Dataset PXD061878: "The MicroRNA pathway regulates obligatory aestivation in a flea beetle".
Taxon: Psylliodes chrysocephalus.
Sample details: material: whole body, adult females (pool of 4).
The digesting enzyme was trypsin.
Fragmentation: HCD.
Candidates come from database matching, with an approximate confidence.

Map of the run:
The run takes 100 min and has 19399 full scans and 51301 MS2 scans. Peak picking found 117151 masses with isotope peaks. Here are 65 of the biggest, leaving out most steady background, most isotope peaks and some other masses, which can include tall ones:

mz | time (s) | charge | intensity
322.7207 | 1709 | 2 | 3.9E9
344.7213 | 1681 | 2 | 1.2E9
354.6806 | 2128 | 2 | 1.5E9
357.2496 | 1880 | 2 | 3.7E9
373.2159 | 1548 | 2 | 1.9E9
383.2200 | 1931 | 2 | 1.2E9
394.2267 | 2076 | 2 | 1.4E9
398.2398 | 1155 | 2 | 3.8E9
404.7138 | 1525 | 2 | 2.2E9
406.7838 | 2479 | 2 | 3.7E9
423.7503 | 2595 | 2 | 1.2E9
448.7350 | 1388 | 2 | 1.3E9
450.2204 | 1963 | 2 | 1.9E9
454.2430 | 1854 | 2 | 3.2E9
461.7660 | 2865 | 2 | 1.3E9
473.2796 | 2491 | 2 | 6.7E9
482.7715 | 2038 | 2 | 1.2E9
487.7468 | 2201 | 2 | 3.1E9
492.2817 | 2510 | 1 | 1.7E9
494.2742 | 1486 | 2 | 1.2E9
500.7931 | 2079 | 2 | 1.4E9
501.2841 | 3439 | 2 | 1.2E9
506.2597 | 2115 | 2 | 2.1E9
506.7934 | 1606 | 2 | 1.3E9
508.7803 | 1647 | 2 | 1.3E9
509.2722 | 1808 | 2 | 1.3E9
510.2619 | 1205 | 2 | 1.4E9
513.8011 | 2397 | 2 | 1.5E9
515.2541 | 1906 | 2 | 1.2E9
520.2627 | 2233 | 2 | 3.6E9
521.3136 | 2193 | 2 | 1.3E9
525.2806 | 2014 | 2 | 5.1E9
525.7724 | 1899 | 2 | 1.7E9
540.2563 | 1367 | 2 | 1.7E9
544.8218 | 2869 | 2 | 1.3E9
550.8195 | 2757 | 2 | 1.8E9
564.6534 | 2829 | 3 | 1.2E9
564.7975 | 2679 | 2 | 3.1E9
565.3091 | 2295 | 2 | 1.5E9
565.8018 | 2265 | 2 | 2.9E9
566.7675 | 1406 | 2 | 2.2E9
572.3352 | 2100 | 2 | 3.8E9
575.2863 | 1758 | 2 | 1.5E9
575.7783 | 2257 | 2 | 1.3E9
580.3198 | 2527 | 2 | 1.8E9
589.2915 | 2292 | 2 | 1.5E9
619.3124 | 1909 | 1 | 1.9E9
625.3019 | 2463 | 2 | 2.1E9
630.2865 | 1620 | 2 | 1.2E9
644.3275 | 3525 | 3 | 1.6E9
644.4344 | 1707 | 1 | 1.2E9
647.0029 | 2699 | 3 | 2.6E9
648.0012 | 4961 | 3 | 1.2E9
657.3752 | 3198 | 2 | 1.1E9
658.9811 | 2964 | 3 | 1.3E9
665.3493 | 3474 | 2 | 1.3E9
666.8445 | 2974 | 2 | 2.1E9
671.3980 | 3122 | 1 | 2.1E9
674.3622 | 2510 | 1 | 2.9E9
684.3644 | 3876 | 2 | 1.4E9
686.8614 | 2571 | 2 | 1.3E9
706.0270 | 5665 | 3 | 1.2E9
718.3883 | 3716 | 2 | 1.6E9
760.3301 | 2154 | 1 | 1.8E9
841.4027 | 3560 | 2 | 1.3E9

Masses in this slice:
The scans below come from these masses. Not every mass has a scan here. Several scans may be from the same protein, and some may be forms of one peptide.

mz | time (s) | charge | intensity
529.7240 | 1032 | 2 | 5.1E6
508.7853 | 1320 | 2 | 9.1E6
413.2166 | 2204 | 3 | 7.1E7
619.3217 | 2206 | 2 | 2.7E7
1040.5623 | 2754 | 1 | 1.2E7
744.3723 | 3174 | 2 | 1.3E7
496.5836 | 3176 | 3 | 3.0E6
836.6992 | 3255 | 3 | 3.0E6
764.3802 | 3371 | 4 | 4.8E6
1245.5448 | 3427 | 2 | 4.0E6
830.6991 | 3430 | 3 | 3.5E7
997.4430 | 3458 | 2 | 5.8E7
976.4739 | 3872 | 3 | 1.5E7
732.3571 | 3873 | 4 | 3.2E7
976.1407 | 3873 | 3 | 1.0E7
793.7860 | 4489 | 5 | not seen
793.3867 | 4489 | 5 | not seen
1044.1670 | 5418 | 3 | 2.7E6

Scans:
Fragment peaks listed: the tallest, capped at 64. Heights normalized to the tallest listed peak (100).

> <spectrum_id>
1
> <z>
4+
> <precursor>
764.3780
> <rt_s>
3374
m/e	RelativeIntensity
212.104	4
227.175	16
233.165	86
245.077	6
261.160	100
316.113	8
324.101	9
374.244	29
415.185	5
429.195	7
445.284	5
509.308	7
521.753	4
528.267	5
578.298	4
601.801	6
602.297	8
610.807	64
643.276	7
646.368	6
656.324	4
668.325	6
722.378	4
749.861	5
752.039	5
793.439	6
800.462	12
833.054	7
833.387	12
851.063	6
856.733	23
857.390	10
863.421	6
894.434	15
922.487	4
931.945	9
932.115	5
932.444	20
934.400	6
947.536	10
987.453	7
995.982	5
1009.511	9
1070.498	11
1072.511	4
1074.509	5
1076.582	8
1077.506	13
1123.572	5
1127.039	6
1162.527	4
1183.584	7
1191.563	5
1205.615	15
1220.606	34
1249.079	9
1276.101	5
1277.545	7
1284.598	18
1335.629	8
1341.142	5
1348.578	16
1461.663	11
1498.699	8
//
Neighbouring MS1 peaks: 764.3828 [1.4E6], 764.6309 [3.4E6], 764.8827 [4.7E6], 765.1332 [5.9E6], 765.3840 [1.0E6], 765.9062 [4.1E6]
Peak assignments: 212.104 [PN internal], 227.175 [IL internal], 233.165 [a2], 245.077 [DE internal], 261.160 [b2], 316.113 [ADE internal], 374.244 [b3], 415.185 [ADEV internal], 429.195 [LADE internal], 445.284 [FILA internal], 509.308 [y4], 601.801 [y10-H2O(2+)], 602.297 [y10-NH3(2+)], 610.807 [y10(2+)], 646.368 [y5], 668.325 [y11(2+)], 722.378 [b12(2+)], 749.861 [y12(2+)], 793.439 [y6], 833.054 [y20(3+)], 833.387 [y20(3+) isotope], 856.733 [y21(3+)], 863.421 [y14(2+)], 894.434 [y22(3+)], 922.487 [y7], 931.945 [y15(2+)], 932.115 [y23(3+)], 932.444 [y15(2+) isotope], 987.453 [y16-NH3(2+)], 995.982 [y16(2+)], 1009.511 [y8], 1077.506 [y17(2+)], 1127.039 [y18(2+)], 1191.563 [y19(2+)], 1220.606 [y10], 1249.079 [y20(2+)], 1284.598 [y21(2+)], 1335.629 [y11], 1341.142 [y22(2+)], 1498.699 [y12]
Suggested sequence: LFILADEVYQHNIYDPNSEFHSFKK (0.99)
Source protein: alanine transaminase (PSYICH_LOCUS15622, A0A9P0GGT7)

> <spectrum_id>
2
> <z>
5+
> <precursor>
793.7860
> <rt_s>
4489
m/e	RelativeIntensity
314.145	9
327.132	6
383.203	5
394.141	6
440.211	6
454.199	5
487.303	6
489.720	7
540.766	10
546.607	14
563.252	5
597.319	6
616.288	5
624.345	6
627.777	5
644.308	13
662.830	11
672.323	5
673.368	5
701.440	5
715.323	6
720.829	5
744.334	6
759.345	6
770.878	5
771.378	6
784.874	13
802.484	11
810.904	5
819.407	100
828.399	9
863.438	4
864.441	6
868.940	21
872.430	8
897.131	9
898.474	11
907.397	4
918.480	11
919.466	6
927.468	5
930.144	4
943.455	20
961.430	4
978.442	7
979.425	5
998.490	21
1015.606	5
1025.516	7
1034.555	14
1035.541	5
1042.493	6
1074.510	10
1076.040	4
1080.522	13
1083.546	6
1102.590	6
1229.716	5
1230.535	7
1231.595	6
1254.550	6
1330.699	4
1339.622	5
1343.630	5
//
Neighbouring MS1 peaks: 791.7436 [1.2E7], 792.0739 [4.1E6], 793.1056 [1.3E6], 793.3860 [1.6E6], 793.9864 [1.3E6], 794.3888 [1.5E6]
Peak assignments: 314.145 [b3], 546.607 [y15(3+)], 744.334 [b7], 770.878 [y14(2+)], 771.378 [y14(2+) isotope], 810.904 [y15-NH3(2+)], 819.407 [y15(2+)], 828.399 [y23(3+)], 868.940 [y16(2+)], 907.397 [b8], 918.480 [y17(2+)], 978.442 [b9], 998.490 [y18(2+)], 1083.546 [y20(2+)], 1254.550 [b11]
Suggested sequence: NQAPDAFYAFELLESTGIC[Carbamidomethyl]VVPGSGFGQRPGTHHFR selected as M+2 (0.90)
Source protein: alanine transaminase (PSYICH_LOCUS15622, A0A9P0GGT7)

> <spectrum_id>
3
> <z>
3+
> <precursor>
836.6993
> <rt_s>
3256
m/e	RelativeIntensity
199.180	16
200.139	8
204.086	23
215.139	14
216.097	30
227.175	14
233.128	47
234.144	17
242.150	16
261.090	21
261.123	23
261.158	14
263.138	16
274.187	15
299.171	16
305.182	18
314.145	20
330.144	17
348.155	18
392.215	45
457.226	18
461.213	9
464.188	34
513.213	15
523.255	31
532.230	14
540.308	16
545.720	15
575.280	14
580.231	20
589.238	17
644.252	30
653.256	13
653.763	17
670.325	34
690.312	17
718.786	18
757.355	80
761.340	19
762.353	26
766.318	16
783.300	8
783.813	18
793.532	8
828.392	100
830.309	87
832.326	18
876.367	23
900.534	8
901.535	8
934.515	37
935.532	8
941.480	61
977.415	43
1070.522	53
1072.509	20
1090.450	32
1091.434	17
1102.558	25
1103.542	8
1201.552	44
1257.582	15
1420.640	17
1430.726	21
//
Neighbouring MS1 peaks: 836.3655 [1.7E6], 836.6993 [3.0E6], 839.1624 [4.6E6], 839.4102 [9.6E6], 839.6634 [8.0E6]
Peak assignments: 216.097 [SQ internal], 233.128 [PY-CO internal], 234.144 [y2], 261.090 [EM internal], 261.123 [PY internal], 305.182 [y3], 330.144 [PYS-H2O internal], 348.155 [PYS internal], 392.215 [y4], 464.188 [b8(2+)], 513.213 [b4], 523.255 [y5], 545.720 [b9(2+)], 580.231 [b10-H2O(2+)], 589.238 [b10(2+)], 644.252 [b5], 653.256 [b11(2+)], 653.763 [b11(2+) isotope], 670.325 [y6], 718.786 [b12(2+)], 757.355 [y7], 766.318 [b7-CH4SO], 783.300 [b13(2+)], 828.392 [y8], 830.309 [b7], 941.480 [y9], 1070.522 [y10], 1090.450 [b9], 1201.552 [y11]
Suggested sequence: VM[Oxidation]HEMGEPYSQMELASFMSASK selected as M+2 (0.95); VMHEM[Oxidation]GEPYSQMELASFMSASK selected as M+2 (0.05)
Localization is not certain.
Source protein: alanine transaminase (PSYICH_LOCUS15622, A0A9P0GGT7)

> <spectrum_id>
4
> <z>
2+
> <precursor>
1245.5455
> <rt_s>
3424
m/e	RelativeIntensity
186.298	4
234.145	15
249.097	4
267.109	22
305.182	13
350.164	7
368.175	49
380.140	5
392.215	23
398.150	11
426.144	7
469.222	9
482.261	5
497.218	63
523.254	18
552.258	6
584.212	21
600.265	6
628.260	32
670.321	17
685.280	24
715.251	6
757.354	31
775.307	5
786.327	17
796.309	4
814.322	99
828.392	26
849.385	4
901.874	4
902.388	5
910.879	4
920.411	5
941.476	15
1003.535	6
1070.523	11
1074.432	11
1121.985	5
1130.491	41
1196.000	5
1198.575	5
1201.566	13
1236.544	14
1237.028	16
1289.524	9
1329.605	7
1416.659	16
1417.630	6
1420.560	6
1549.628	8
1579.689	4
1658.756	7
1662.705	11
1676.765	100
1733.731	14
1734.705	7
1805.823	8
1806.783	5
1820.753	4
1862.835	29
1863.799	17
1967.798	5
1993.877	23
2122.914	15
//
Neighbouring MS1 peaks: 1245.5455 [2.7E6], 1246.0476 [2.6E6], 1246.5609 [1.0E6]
Peak assignments: 234.145 [y2], 249.097 [HE-H2O internal], 267.109 [HE internal], 305.182 [y3], 350.164 [b3-H2O], 368.175 [b3], 380.140 [MHE-H2O internal], 392.215 [y4], 398.150 [MHE internal], 469.222 [a4], 497.218 [b4], 523.254 [y5], 600.265 [a5], 628.260 [b5], 670.321 [y6], 685.280 [b6], 757.354 [y7], 775.307 [b13(2+)], 786.327 [a7], 796.309 [b7-H2O], 814.322 [b7], 828.392 [y8], 901.874 [b16-H2O(2+)], 902.388 [b16-NH3(2+)], 910.879 [b16(2+)], 941.476 [y9], 1070.523 [y10], 1074.432 [b9], 1121.985 [y20-NH3(2+)], 1130.491 [y20(2+)], 1196.000 [y21(2+)], 1201.566 [y11], 1236.544 [precursor-H2O(2+)], 1237.028 [precursor-NH3(2+)], 1289.524 [b11], 1329.605 [y12], 1416.659 [y13], 1420.560 [b12], 1549.628 [b13], 1579.689 [y14], 1658.756 [y15-H2O], 1662.705 [b14], 1676.765 [y15], 1733.731 [b15], 1805.823 [y16], 1820.753 [b16], 1862.835 [y17], 1967.798 [b17], 1993.877 [y18], 2122.914 [y19]
Suggested sequence: VMHEMGEPYSQMELASFMSASK (0.99)
Source protein: alanine transaminase (PSYICH_LOCUS15622, A0A9P0GGT7)

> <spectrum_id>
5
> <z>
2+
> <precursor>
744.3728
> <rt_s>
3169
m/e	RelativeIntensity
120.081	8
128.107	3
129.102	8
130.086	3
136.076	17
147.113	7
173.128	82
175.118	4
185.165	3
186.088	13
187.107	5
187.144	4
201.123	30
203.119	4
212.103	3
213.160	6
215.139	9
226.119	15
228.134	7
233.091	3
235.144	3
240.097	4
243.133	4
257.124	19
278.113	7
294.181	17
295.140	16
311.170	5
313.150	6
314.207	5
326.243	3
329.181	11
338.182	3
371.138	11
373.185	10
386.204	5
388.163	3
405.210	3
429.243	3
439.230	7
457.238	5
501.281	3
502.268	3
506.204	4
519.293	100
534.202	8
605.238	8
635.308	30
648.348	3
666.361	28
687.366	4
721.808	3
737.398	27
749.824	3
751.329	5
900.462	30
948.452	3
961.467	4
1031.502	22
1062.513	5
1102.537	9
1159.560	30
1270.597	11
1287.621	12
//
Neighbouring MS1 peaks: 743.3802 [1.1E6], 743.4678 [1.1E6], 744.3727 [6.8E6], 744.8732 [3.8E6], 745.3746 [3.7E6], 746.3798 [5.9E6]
Peak assignments: 120.081 [F immonium], 129.102 [y1-H2O], 130.086 [y1-NH3], 136.076 [Y immonium], 147.113 [y1], 173.128 [a2], 186.088 [QG internal], 201.123 [b2], 226.119 [PQ internal], 228.134 [VQ internal], 257.124 [QGA internal], 294.181 [y2], 311.170 [b3-H2O], 329.181 [b3], 373.185 [FPQ internal], 386.204 [b4], 388.163 [QGAM internal], 405.210 [y3-NH3], 429.243 [a5], 439.230 [b5-H2O], 457.238 [b5], 501.281 [y4-H2O], 502.268 [y4-NH3], 519.293 [y4], 666.361 [y5], 737.398 [y6], 900.462 [y7], 1031.502 [y8], 1102.537 [y9], 1159.560 [y10], 1270.597 [y11-NH3], 1287.621 [y11]
Suggested sequence: TVQGAMYAFPQFK (0.99)
Source protein: alanine transaminase (PSYICH_LOCUS15622, A0A9P0GGT7)

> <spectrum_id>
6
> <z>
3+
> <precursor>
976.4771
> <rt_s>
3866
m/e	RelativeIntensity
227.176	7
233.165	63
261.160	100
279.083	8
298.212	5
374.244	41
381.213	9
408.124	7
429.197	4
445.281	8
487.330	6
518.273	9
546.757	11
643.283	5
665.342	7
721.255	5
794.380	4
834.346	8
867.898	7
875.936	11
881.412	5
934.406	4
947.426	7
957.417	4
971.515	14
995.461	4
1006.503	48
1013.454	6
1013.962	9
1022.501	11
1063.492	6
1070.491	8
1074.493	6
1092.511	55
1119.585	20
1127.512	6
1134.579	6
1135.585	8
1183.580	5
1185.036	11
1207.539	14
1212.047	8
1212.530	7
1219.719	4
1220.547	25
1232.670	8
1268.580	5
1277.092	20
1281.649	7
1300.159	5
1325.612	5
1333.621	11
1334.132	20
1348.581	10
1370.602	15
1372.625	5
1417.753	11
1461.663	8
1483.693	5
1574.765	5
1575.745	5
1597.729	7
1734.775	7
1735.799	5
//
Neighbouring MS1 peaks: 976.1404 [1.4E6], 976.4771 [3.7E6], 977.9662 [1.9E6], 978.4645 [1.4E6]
Peak assignments: 227.176 [IL internal], 233.165 [a2], 261.160 [b2], 298.212 [ILA internal], 374.244 [b3], 381.213 [y3], 429.197 [LADE internal], 445.281 [FILA internal], 487.330 [b4], 518.273 [y4], 546.757 [y9(2+)], 665.342 [y5], 794.380 [y6], 867.898 [y14(2+)], 881.412 [y7], 995.461 [y8], 1013.454 [y16(2+)], 1013.962 [y16(2+) isotope], 1074.493 [y9-H2O], 1092.511 [y9], 1127.512 [y18(2+)], 1185.036 [y19(2+)], 1207.539 [y10], 1212.047 [y20-NH3(2+)], 1220.547 [y20(2+)], 1268.580 [y21-NH3(2+)], 1277.092 [y21(2+)], 1333.621 [y22(2+)], 1334.132 [y22(2+) isotope], 1370.602 [y11], 1483.693 [y12], 1597.729 [y13], 1734.775 [y14]
Suggested sequence: LFILADEVYQHNIYDPNSEFHSFK selected as M+1 (0.99)
Source protein: alanine transaminase (PSYICH_LOCUS15622, A0A9P0GGT7)

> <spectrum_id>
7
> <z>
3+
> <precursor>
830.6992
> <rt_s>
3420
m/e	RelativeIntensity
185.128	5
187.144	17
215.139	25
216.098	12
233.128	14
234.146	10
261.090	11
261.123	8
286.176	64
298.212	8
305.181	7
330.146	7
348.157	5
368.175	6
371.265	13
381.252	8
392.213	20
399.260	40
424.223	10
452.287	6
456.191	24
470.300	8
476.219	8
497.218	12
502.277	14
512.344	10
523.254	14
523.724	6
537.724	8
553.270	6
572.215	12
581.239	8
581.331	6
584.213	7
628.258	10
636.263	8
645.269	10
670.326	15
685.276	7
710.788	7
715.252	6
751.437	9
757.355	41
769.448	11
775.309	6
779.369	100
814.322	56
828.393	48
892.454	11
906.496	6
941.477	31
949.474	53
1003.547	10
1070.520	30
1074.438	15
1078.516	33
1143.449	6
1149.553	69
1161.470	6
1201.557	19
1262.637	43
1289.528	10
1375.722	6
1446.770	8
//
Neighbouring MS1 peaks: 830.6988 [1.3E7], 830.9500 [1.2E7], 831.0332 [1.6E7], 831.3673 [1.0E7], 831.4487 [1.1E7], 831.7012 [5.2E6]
The same neutral mass as scan 4, at another charge and at about the same time. The peaks in common include that scan's y4, y5, y6, y7, y8, y9, y10 and y11.
Peak assignments: 234.146 [y2], 305.181 [y3], 330.146 [PYS-H2O internal], 348.157 [PYS internal], 368.175 [b3], 392.213 [y4], 456.191 [b8(2+)], 497.218 [b4], 523.254 [y5], 537.724 [b9(2+)], 581.239 [b10(2+)], 628.258 [b5], 636.263 [b11-H2O(2+)], 645.269 [b11(2+)], 670.326 [y6], 685.276 [b6], 710.788 [b12(2+)], 757.355 [y7], 775.309 [b13(2+)], 814.322 [b7], 828.393 [y8], 941.477 [y9], 1070.520 [y10], 1074.438 [b9], 1161.470 [b10], 1201.557 [y11], 1289.528 [b11]
Suggested sequence: VMHEMGEPYSQMELASFMSASK (0.99)
Source protein: alanine transaminase (PSYICH_LOCUS15622, A0A9P0GGT7)
Further peaks fit a co-eluting peptide: TIAIIAEGIPENYTR [z=2] - 215.139 [b2], 286.176 [b3], 399.260 [b4], 512.344 [b5], 553.270 [y4], 769.448 [b8], 779.369 [y6], 892.454 [y7], 949.474 [y8], 1078.516 [y9], 1149.553 [y10], 1262.637 [y11], 1375.722 [y12]

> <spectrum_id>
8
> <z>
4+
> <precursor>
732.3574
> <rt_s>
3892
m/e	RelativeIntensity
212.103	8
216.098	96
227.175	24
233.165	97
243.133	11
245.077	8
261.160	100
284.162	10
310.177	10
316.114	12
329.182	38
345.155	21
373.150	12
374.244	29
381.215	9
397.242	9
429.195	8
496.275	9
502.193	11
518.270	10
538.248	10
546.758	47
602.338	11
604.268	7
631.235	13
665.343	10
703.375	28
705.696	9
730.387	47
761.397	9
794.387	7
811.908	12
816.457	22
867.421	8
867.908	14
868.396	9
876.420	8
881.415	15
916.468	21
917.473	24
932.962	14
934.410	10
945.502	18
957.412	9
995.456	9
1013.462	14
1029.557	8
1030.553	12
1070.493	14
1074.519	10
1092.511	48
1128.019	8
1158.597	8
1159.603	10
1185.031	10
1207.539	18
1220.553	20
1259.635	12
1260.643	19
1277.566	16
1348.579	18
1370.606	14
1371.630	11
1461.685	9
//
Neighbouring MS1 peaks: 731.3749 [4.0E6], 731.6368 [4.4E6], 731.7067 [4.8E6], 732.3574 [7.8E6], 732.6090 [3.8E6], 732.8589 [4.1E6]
Compared with scan 1, this peptide measures about 128.08 Da lighter. Recurring here: that scan's b2 and b3. Shifted by that mass, divided by the ion's charge: that scan's y6 to 665.343 (y5 here), y7 to 794.387 (y6 here), y8 to 881.415 (y7 here), y10 to 1092.511 (y9 here), y10(2+) to 546.758 (y9(2+) here).
Peak assignments: 212.103 [PN internal], 227.175 [IL internal], 233.165 [a2], 245.077 [DE internal], 261.160 [b2], 316.114 [ADE internal], 374.244 [b3], 381.215 [y3], 429.195 [LADE internal], 518.270 [y4], 538.248 [y9-NH3(2+)], 546.758 [y9(2+)], 604.268 [y10(2+)], 665.343 [y5], 794.387 [y6], 867.908 [y14(2+)], 881.415 [y7], 995.456 [y8], 1013.462 [y16(2+)], 1074.519 [y9-H2O], 1092.511 [y9], 1185.031 [y19(2+)], 1207.539 [y10], 1220.553 [y20(2+)], 1370.606 [y11]
Suggested sequence: LFILADEVYQHNIYDPNSEFHSFK (0.99)
Source protein: alanine transaminase (PSYICH_LOCUS15622, A0A9P0GGT7)

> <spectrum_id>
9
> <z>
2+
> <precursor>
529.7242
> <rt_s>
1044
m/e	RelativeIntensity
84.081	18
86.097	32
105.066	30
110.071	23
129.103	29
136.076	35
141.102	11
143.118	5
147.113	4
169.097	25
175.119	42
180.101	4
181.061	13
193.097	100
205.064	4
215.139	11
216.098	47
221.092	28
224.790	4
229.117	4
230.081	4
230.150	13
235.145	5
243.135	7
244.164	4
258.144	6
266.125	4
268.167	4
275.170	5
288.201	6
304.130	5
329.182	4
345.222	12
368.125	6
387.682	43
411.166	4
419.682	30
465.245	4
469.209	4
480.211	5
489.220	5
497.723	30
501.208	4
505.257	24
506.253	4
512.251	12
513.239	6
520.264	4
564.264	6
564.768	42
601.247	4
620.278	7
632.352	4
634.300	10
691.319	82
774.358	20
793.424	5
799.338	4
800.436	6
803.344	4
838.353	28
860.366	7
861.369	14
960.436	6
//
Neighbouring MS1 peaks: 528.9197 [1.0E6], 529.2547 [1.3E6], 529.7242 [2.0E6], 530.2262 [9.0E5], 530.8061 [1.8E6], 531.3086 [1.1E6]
Peak assignments: 86.097 [L/I immonium], 136.076 [Y immonium], 175.119 [y1], 193.097 [a2], 205.064 [M[Oxidation]G internal], 221.092 [b2], 288.201 [y2], 304.130 [b3-CH4SO], 345.222 [y3], 368.125 [b3], 387.682 [y7-CH4SO(2+)], 411.166 [y7-NH3(2+)], 419.682 [y7(2+)], 497.723 [precursor-CH4SO(2+)], 501.208 [y8(2+)], 505.257 [y4], 634.300 [y5], 691.319 [y6], 774.358 [y7-CH4SO], 838.353 [y7]
Suggested sequence: GYM[Oxidation]GEC[Carbamidomethyl]GLR (0.99)
Source protein: alanine transaminase (PSYICH_LOCUS15622, A0A9P0GGT7)
Further peaks fit a co-eluting peptide: SQLEPAVGTTHC[Carbamidomethyl]ER [z=3] - 216.098 [b2], 329.182 [b3], 601.247 [y4], 803.344 [y6], 860.366 [y7]

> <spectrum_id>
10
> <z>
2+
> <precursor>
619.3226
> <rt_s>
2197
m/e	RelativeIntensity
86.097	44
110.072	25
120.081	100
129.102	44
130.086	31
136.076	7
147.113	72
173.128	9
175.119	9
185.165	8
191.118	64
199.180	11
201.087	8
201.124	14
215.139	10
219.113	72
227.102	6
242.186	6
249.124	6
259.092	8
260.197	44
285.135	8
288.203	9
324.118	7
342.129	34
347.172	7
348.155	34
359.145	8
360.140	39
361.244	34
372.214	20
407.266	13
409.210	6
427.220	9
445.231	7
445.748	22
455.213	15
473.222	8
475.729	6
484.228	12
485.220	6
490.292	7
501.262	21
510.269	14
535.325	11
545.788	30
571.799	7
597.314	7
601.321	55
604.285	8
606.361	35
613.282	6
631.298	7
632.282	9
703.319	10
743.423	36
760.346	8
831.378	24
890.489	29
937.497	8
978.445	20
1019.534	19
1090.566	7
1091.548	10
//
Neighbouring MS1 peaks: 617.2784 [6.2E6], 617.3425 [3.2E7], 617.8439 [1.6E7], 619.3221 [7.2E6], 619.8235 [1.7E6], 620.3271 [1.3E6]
Peak assignments: 86.097 [L/I immonium], 110.072 [H immonium], 120.081 [F immonium], 129.102 [y1-H2O], 130.086 [y1-NH3], 147.113 [y1], 191.118 [a2], 201.087 [AE internal], 219.113 [b2], 242.186 [y2-H2O], 260.197 [y2], 285.135 [FH internal], 347.172 [AQF internal], 348.155 [b3], 372.214 [y6(2+)], 407.266 [y3], 445.748 [y7(2+)], 484.228 [FHAQ internal], 501.262 [y8-H2O(2+)], 510.269 [y8(2+)], 535.325 [y4], 545.788 [y9(2+)], 604.285 [a5], 606.361 [y5], 632.282 [b5], 703.319 [b6], 743.423 [y6], 831.378 [b7], 890.489 [y7], 978.445 [b8], 1019.534 [y8], 1090.566 [y9]
Suggested sequence: FAEFHAQFLK (0.99)
Source protein: alanine transaminase (PSYICH_LOCUS15622, A0A9P0GGT7)

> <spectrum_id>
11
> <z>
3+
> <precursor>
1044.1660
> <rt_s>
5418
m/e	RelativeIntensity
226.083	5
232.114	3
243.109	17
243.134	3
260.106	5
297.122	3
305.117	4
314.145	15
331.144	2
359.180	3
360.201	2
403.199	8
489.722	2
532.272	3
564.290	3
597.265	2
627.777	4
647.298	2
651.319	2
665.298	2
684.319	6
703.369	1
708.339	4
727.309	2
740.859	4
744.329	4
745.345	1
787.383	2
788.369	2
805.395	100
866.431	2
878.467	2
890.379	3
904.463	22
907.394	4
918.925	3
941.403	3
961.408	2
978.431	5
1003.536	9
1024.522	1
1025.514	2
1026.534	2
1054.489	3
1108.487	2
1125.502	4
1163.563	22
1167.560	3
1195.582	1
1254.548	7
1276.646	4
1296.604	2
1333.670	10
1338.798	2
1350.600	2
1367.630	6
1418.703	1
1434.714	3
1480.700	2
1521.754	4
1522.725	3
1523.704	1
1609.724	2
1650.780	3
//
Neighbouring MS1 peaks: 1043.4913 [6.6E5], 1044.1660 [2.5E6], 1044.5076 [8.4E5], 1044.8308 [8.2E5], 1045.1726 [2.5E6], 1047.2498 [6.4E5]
Peak assignments: 226.083 [b2-NH3], 243.109 [b2], 243.134 [EL internal], 260.106 [C[Carbamidomethyl]V internal], 297.122 [b3-NH3], 314.145 [b3], 331.144 [GIC[Carbamidomethyl] internal], 360.201 [y3], 403.199 [y8(2+)], 564.290 [y5], 597.265 [b6], 651.319 [y6], 708.339 [y7], 727.309 [b7-NH3], 744.329 [b7], 787.383 [y8-H2O], 788.369 [y8-NH3], 805.395 [y8], 890.379 [b8-NH3], 904.463 [y9], 907.394 [b8], 961.408 [b9-NH3], 978.431 [b9], 1003.536 [y10], 1108.487 [b10-NH3], 1125.502 [b10], 1163.563 [y11], 1254.548 [b11], 1276.646 [y12], 1333.670 [y13], 1350.600 [b12-NH3], 1367.630 [b12], 1434.714 [y14], 1480.700 [b13], 1521.754 [y15], 1650.780 [y16]
Suggested sequence: NQAPDAFYAFELLESTGIC[Carbamidomethyl]VVPGSGFGQR (0.99)
Source protein: alanine transaminase (PSYICH_LOCUS15622, A0A9P0GGT7)

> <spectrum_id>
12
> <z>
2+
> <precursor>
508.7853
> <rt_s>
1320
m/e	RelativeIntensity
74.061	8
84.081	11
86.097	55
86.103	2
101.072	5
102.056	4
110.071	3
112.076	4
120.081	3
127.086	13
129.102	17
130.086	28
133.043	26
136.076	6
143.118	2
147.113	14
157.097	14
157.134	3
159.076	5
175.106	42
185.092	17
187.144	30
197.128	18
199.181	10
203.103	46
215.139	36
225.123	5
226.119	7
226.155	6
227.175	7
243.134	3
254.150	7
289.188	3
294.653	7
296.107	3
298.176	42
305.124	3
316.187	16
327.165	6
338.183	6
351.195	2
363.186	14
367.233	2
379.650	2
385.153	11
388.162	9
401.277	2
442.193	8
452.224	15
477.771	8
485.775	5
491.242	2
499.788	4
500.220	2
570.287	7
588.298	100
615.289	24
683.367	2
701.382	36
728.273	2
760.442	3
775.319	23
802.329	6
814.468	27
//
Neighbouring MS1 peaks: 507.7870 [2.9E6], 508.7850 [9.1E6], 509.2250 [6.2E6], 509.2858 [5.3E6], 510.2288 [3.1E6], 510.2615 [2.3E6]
Peak assignments: 74.061 [a1], 84.081 [K-NH3 immonium], 86.097 [L/I immonium], 101.072 [Q immonium], 129.102 [y1-H2O], 130.086 [y1-NH3], 147.113 [y1], 175.106 [a2], 185.092 [b2-H2O], 187.144 [TI-CO internal], 197.128 [TI-H2O internal], 199.181 [IL-CO internal], 203.103 [b2], 215.139 [TI internal], 226.119 [PQ internal], 227.175 [IL internal], 294.653 [y5(2+)], 298.176 [b3-H2O], 316.187 [b3], 327.165 [PQT internal], 351.195 [y6(2+)], 363.186 [y3], 442.193 [PQTD internal], 491.242 [y4], 570.287 [y5-H2O], 588.298 [y5], 683.367 [y6-H2O], 701.382 [y6], 814.468 [y7]
Suggested sequence: TTILPQTDK (0.99)
Source protein: alanine transaminase (PSYICH_LOCUS15622, A0A9P0GGT7)

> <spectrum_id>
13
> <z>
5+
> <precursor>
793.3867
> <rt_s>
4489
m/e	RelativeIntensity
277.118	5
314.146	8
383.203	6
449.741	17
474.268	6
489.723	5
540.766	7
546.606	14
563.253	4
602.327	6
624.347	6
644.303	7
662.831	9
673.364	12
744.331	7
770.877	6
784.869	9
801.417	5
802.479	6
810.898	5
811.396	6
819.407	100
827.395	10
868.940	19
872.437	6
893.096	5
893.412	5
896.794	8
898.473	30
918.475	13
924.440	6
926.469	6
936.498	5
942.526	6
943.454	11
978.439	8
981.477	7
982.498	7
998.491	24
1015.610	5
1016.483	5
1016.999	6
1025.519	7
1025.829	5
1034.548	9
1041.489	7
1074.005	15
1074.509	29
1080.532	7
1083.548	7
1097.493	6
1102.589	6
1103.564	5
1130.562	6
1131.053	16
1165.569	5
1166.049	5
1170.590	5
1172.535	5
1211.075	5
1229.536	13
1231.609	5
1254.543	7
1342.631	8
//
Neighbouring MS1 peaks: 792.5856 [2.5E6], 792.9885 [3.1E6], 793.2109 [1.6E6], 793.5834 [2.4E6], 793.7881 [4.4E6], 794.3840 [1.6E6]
Against scan 11, the neutral mass is about 832.42 Da heavier. The peaks in common include scan 11's b3, b7, b9 and b11. Shifted by that mass, divided by the ion's charge: scan 11's y8(2+) to 819.407 (y15(2+) here).
Peak assignments: 314.146 [b3], 546.606 [y15(3+)], 744.331 [b7], 770.877 [y14(2+)], 810.898 [y15-NH3(2+)], 811.396 [y15-NH3(2+) isotope], 819.407 [y15(2+)], 868.940 [y16(2+)], 918.475 [y17(2+)], 978.439 [b9], 998.491 [y18(2+)], 1083.548 [y20(2+)], 1254.543 [b11]
Suggested sequence: NQAPDAFYAFELLESTGIC[Carbamidomethyl]VVPGSGFGQRPGTHHFR (0.90)
Source protein: alanine transaminase (PSYICH_LOCUS15622, A0A9P0GGT7)

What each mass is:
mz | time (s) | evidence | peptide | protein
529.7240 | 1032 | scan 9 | GYM[Oxidation]GEC[Carbamidomethyl]GLR | alanine transaminase (A0A9P0GGT7)
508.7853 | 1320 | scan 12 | TTILPQTDK | alanine transaminase (A0A9P0GGT7)
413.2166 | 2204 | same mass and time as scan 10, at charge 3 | FAEFHAQFLK | alanine transaminase (A0A9P0GGT7)
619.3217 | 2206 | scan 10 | FAEFHAQFLK | alanine transaminase (A0A9P0GGT7)
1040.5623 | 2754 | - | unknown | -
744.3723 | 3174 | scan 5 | TVQGAMYAFPQFK | alanine transaminase (A0A9P0GGT7)
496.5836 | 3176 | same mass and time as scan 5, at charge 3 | TVQGAMYAFPQFK | alanine transaminase (A0A9P0GGT7)
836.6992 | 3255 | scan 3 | VM[Oxidation]HEMGEPYSQMELASFMSASK selected as M+2 (site uncertain) | alanine transaminase (A0A9P0GGT7)
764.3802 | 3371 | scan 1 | LFILADEVYQHNIYDPNSEFHSFKK | alanine transaminase (A0A9P0GGT7)
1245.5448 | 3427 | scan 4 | VMHEMGEPYSQMELASFMSASK | alanine transaminase (A0A9P0GGT7)
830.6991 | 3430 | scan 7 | VMHEMGEPYSQMELASFMSASK | alanine transaminase (A0A9P0GGT7)
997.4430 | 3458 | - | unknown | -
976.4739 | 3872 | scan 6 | LFILADEVYQHNIYDPNSEFHSFK selected as M+1 | alanine transaminase (A0A9P0GGT7)
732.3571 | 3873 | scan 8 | LFILADEVYQHNIYDPNSEFHSFK | alanine transaminase (A0A9P0GGT7)
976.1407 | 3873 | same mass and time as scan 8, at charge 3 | LFILADEVYQHNIYDPNSEFHSFK | alanine transaminase (A0A9P0GGT7)
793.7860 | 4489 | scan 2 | NQAPDAFYAFELLESTGIC[Carbamidomethyl]VVPGSGFGQRPGTHHFR selected as M+2 | alanine transaminase (A0A9P0GGT7)
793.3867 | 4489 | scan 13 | NQAPDAFYAFELLESTGIC[Carbamidomethyl]VVPGSGFGQRPGTHHFR | alanine transaminase (A0A9P0GGT7)
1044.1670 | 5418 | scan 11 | NQAPDAFYAFELLESTGIC[Carbamidomethyl]VVPGSGFGQR | alanine transaminase (A0A9P0GGT7)

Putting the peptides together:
- Scans 1, 2, 3, 4, 5, 6, 7, 8, 9, 10, 11, 12 and 13: 9 peptides of alanine transaminase (PSYICH_LOCUS15622, A0A9P0GGT7). These scans cover residues 297-352, 436-448, 461-505 and 513-522 of its 525 residues.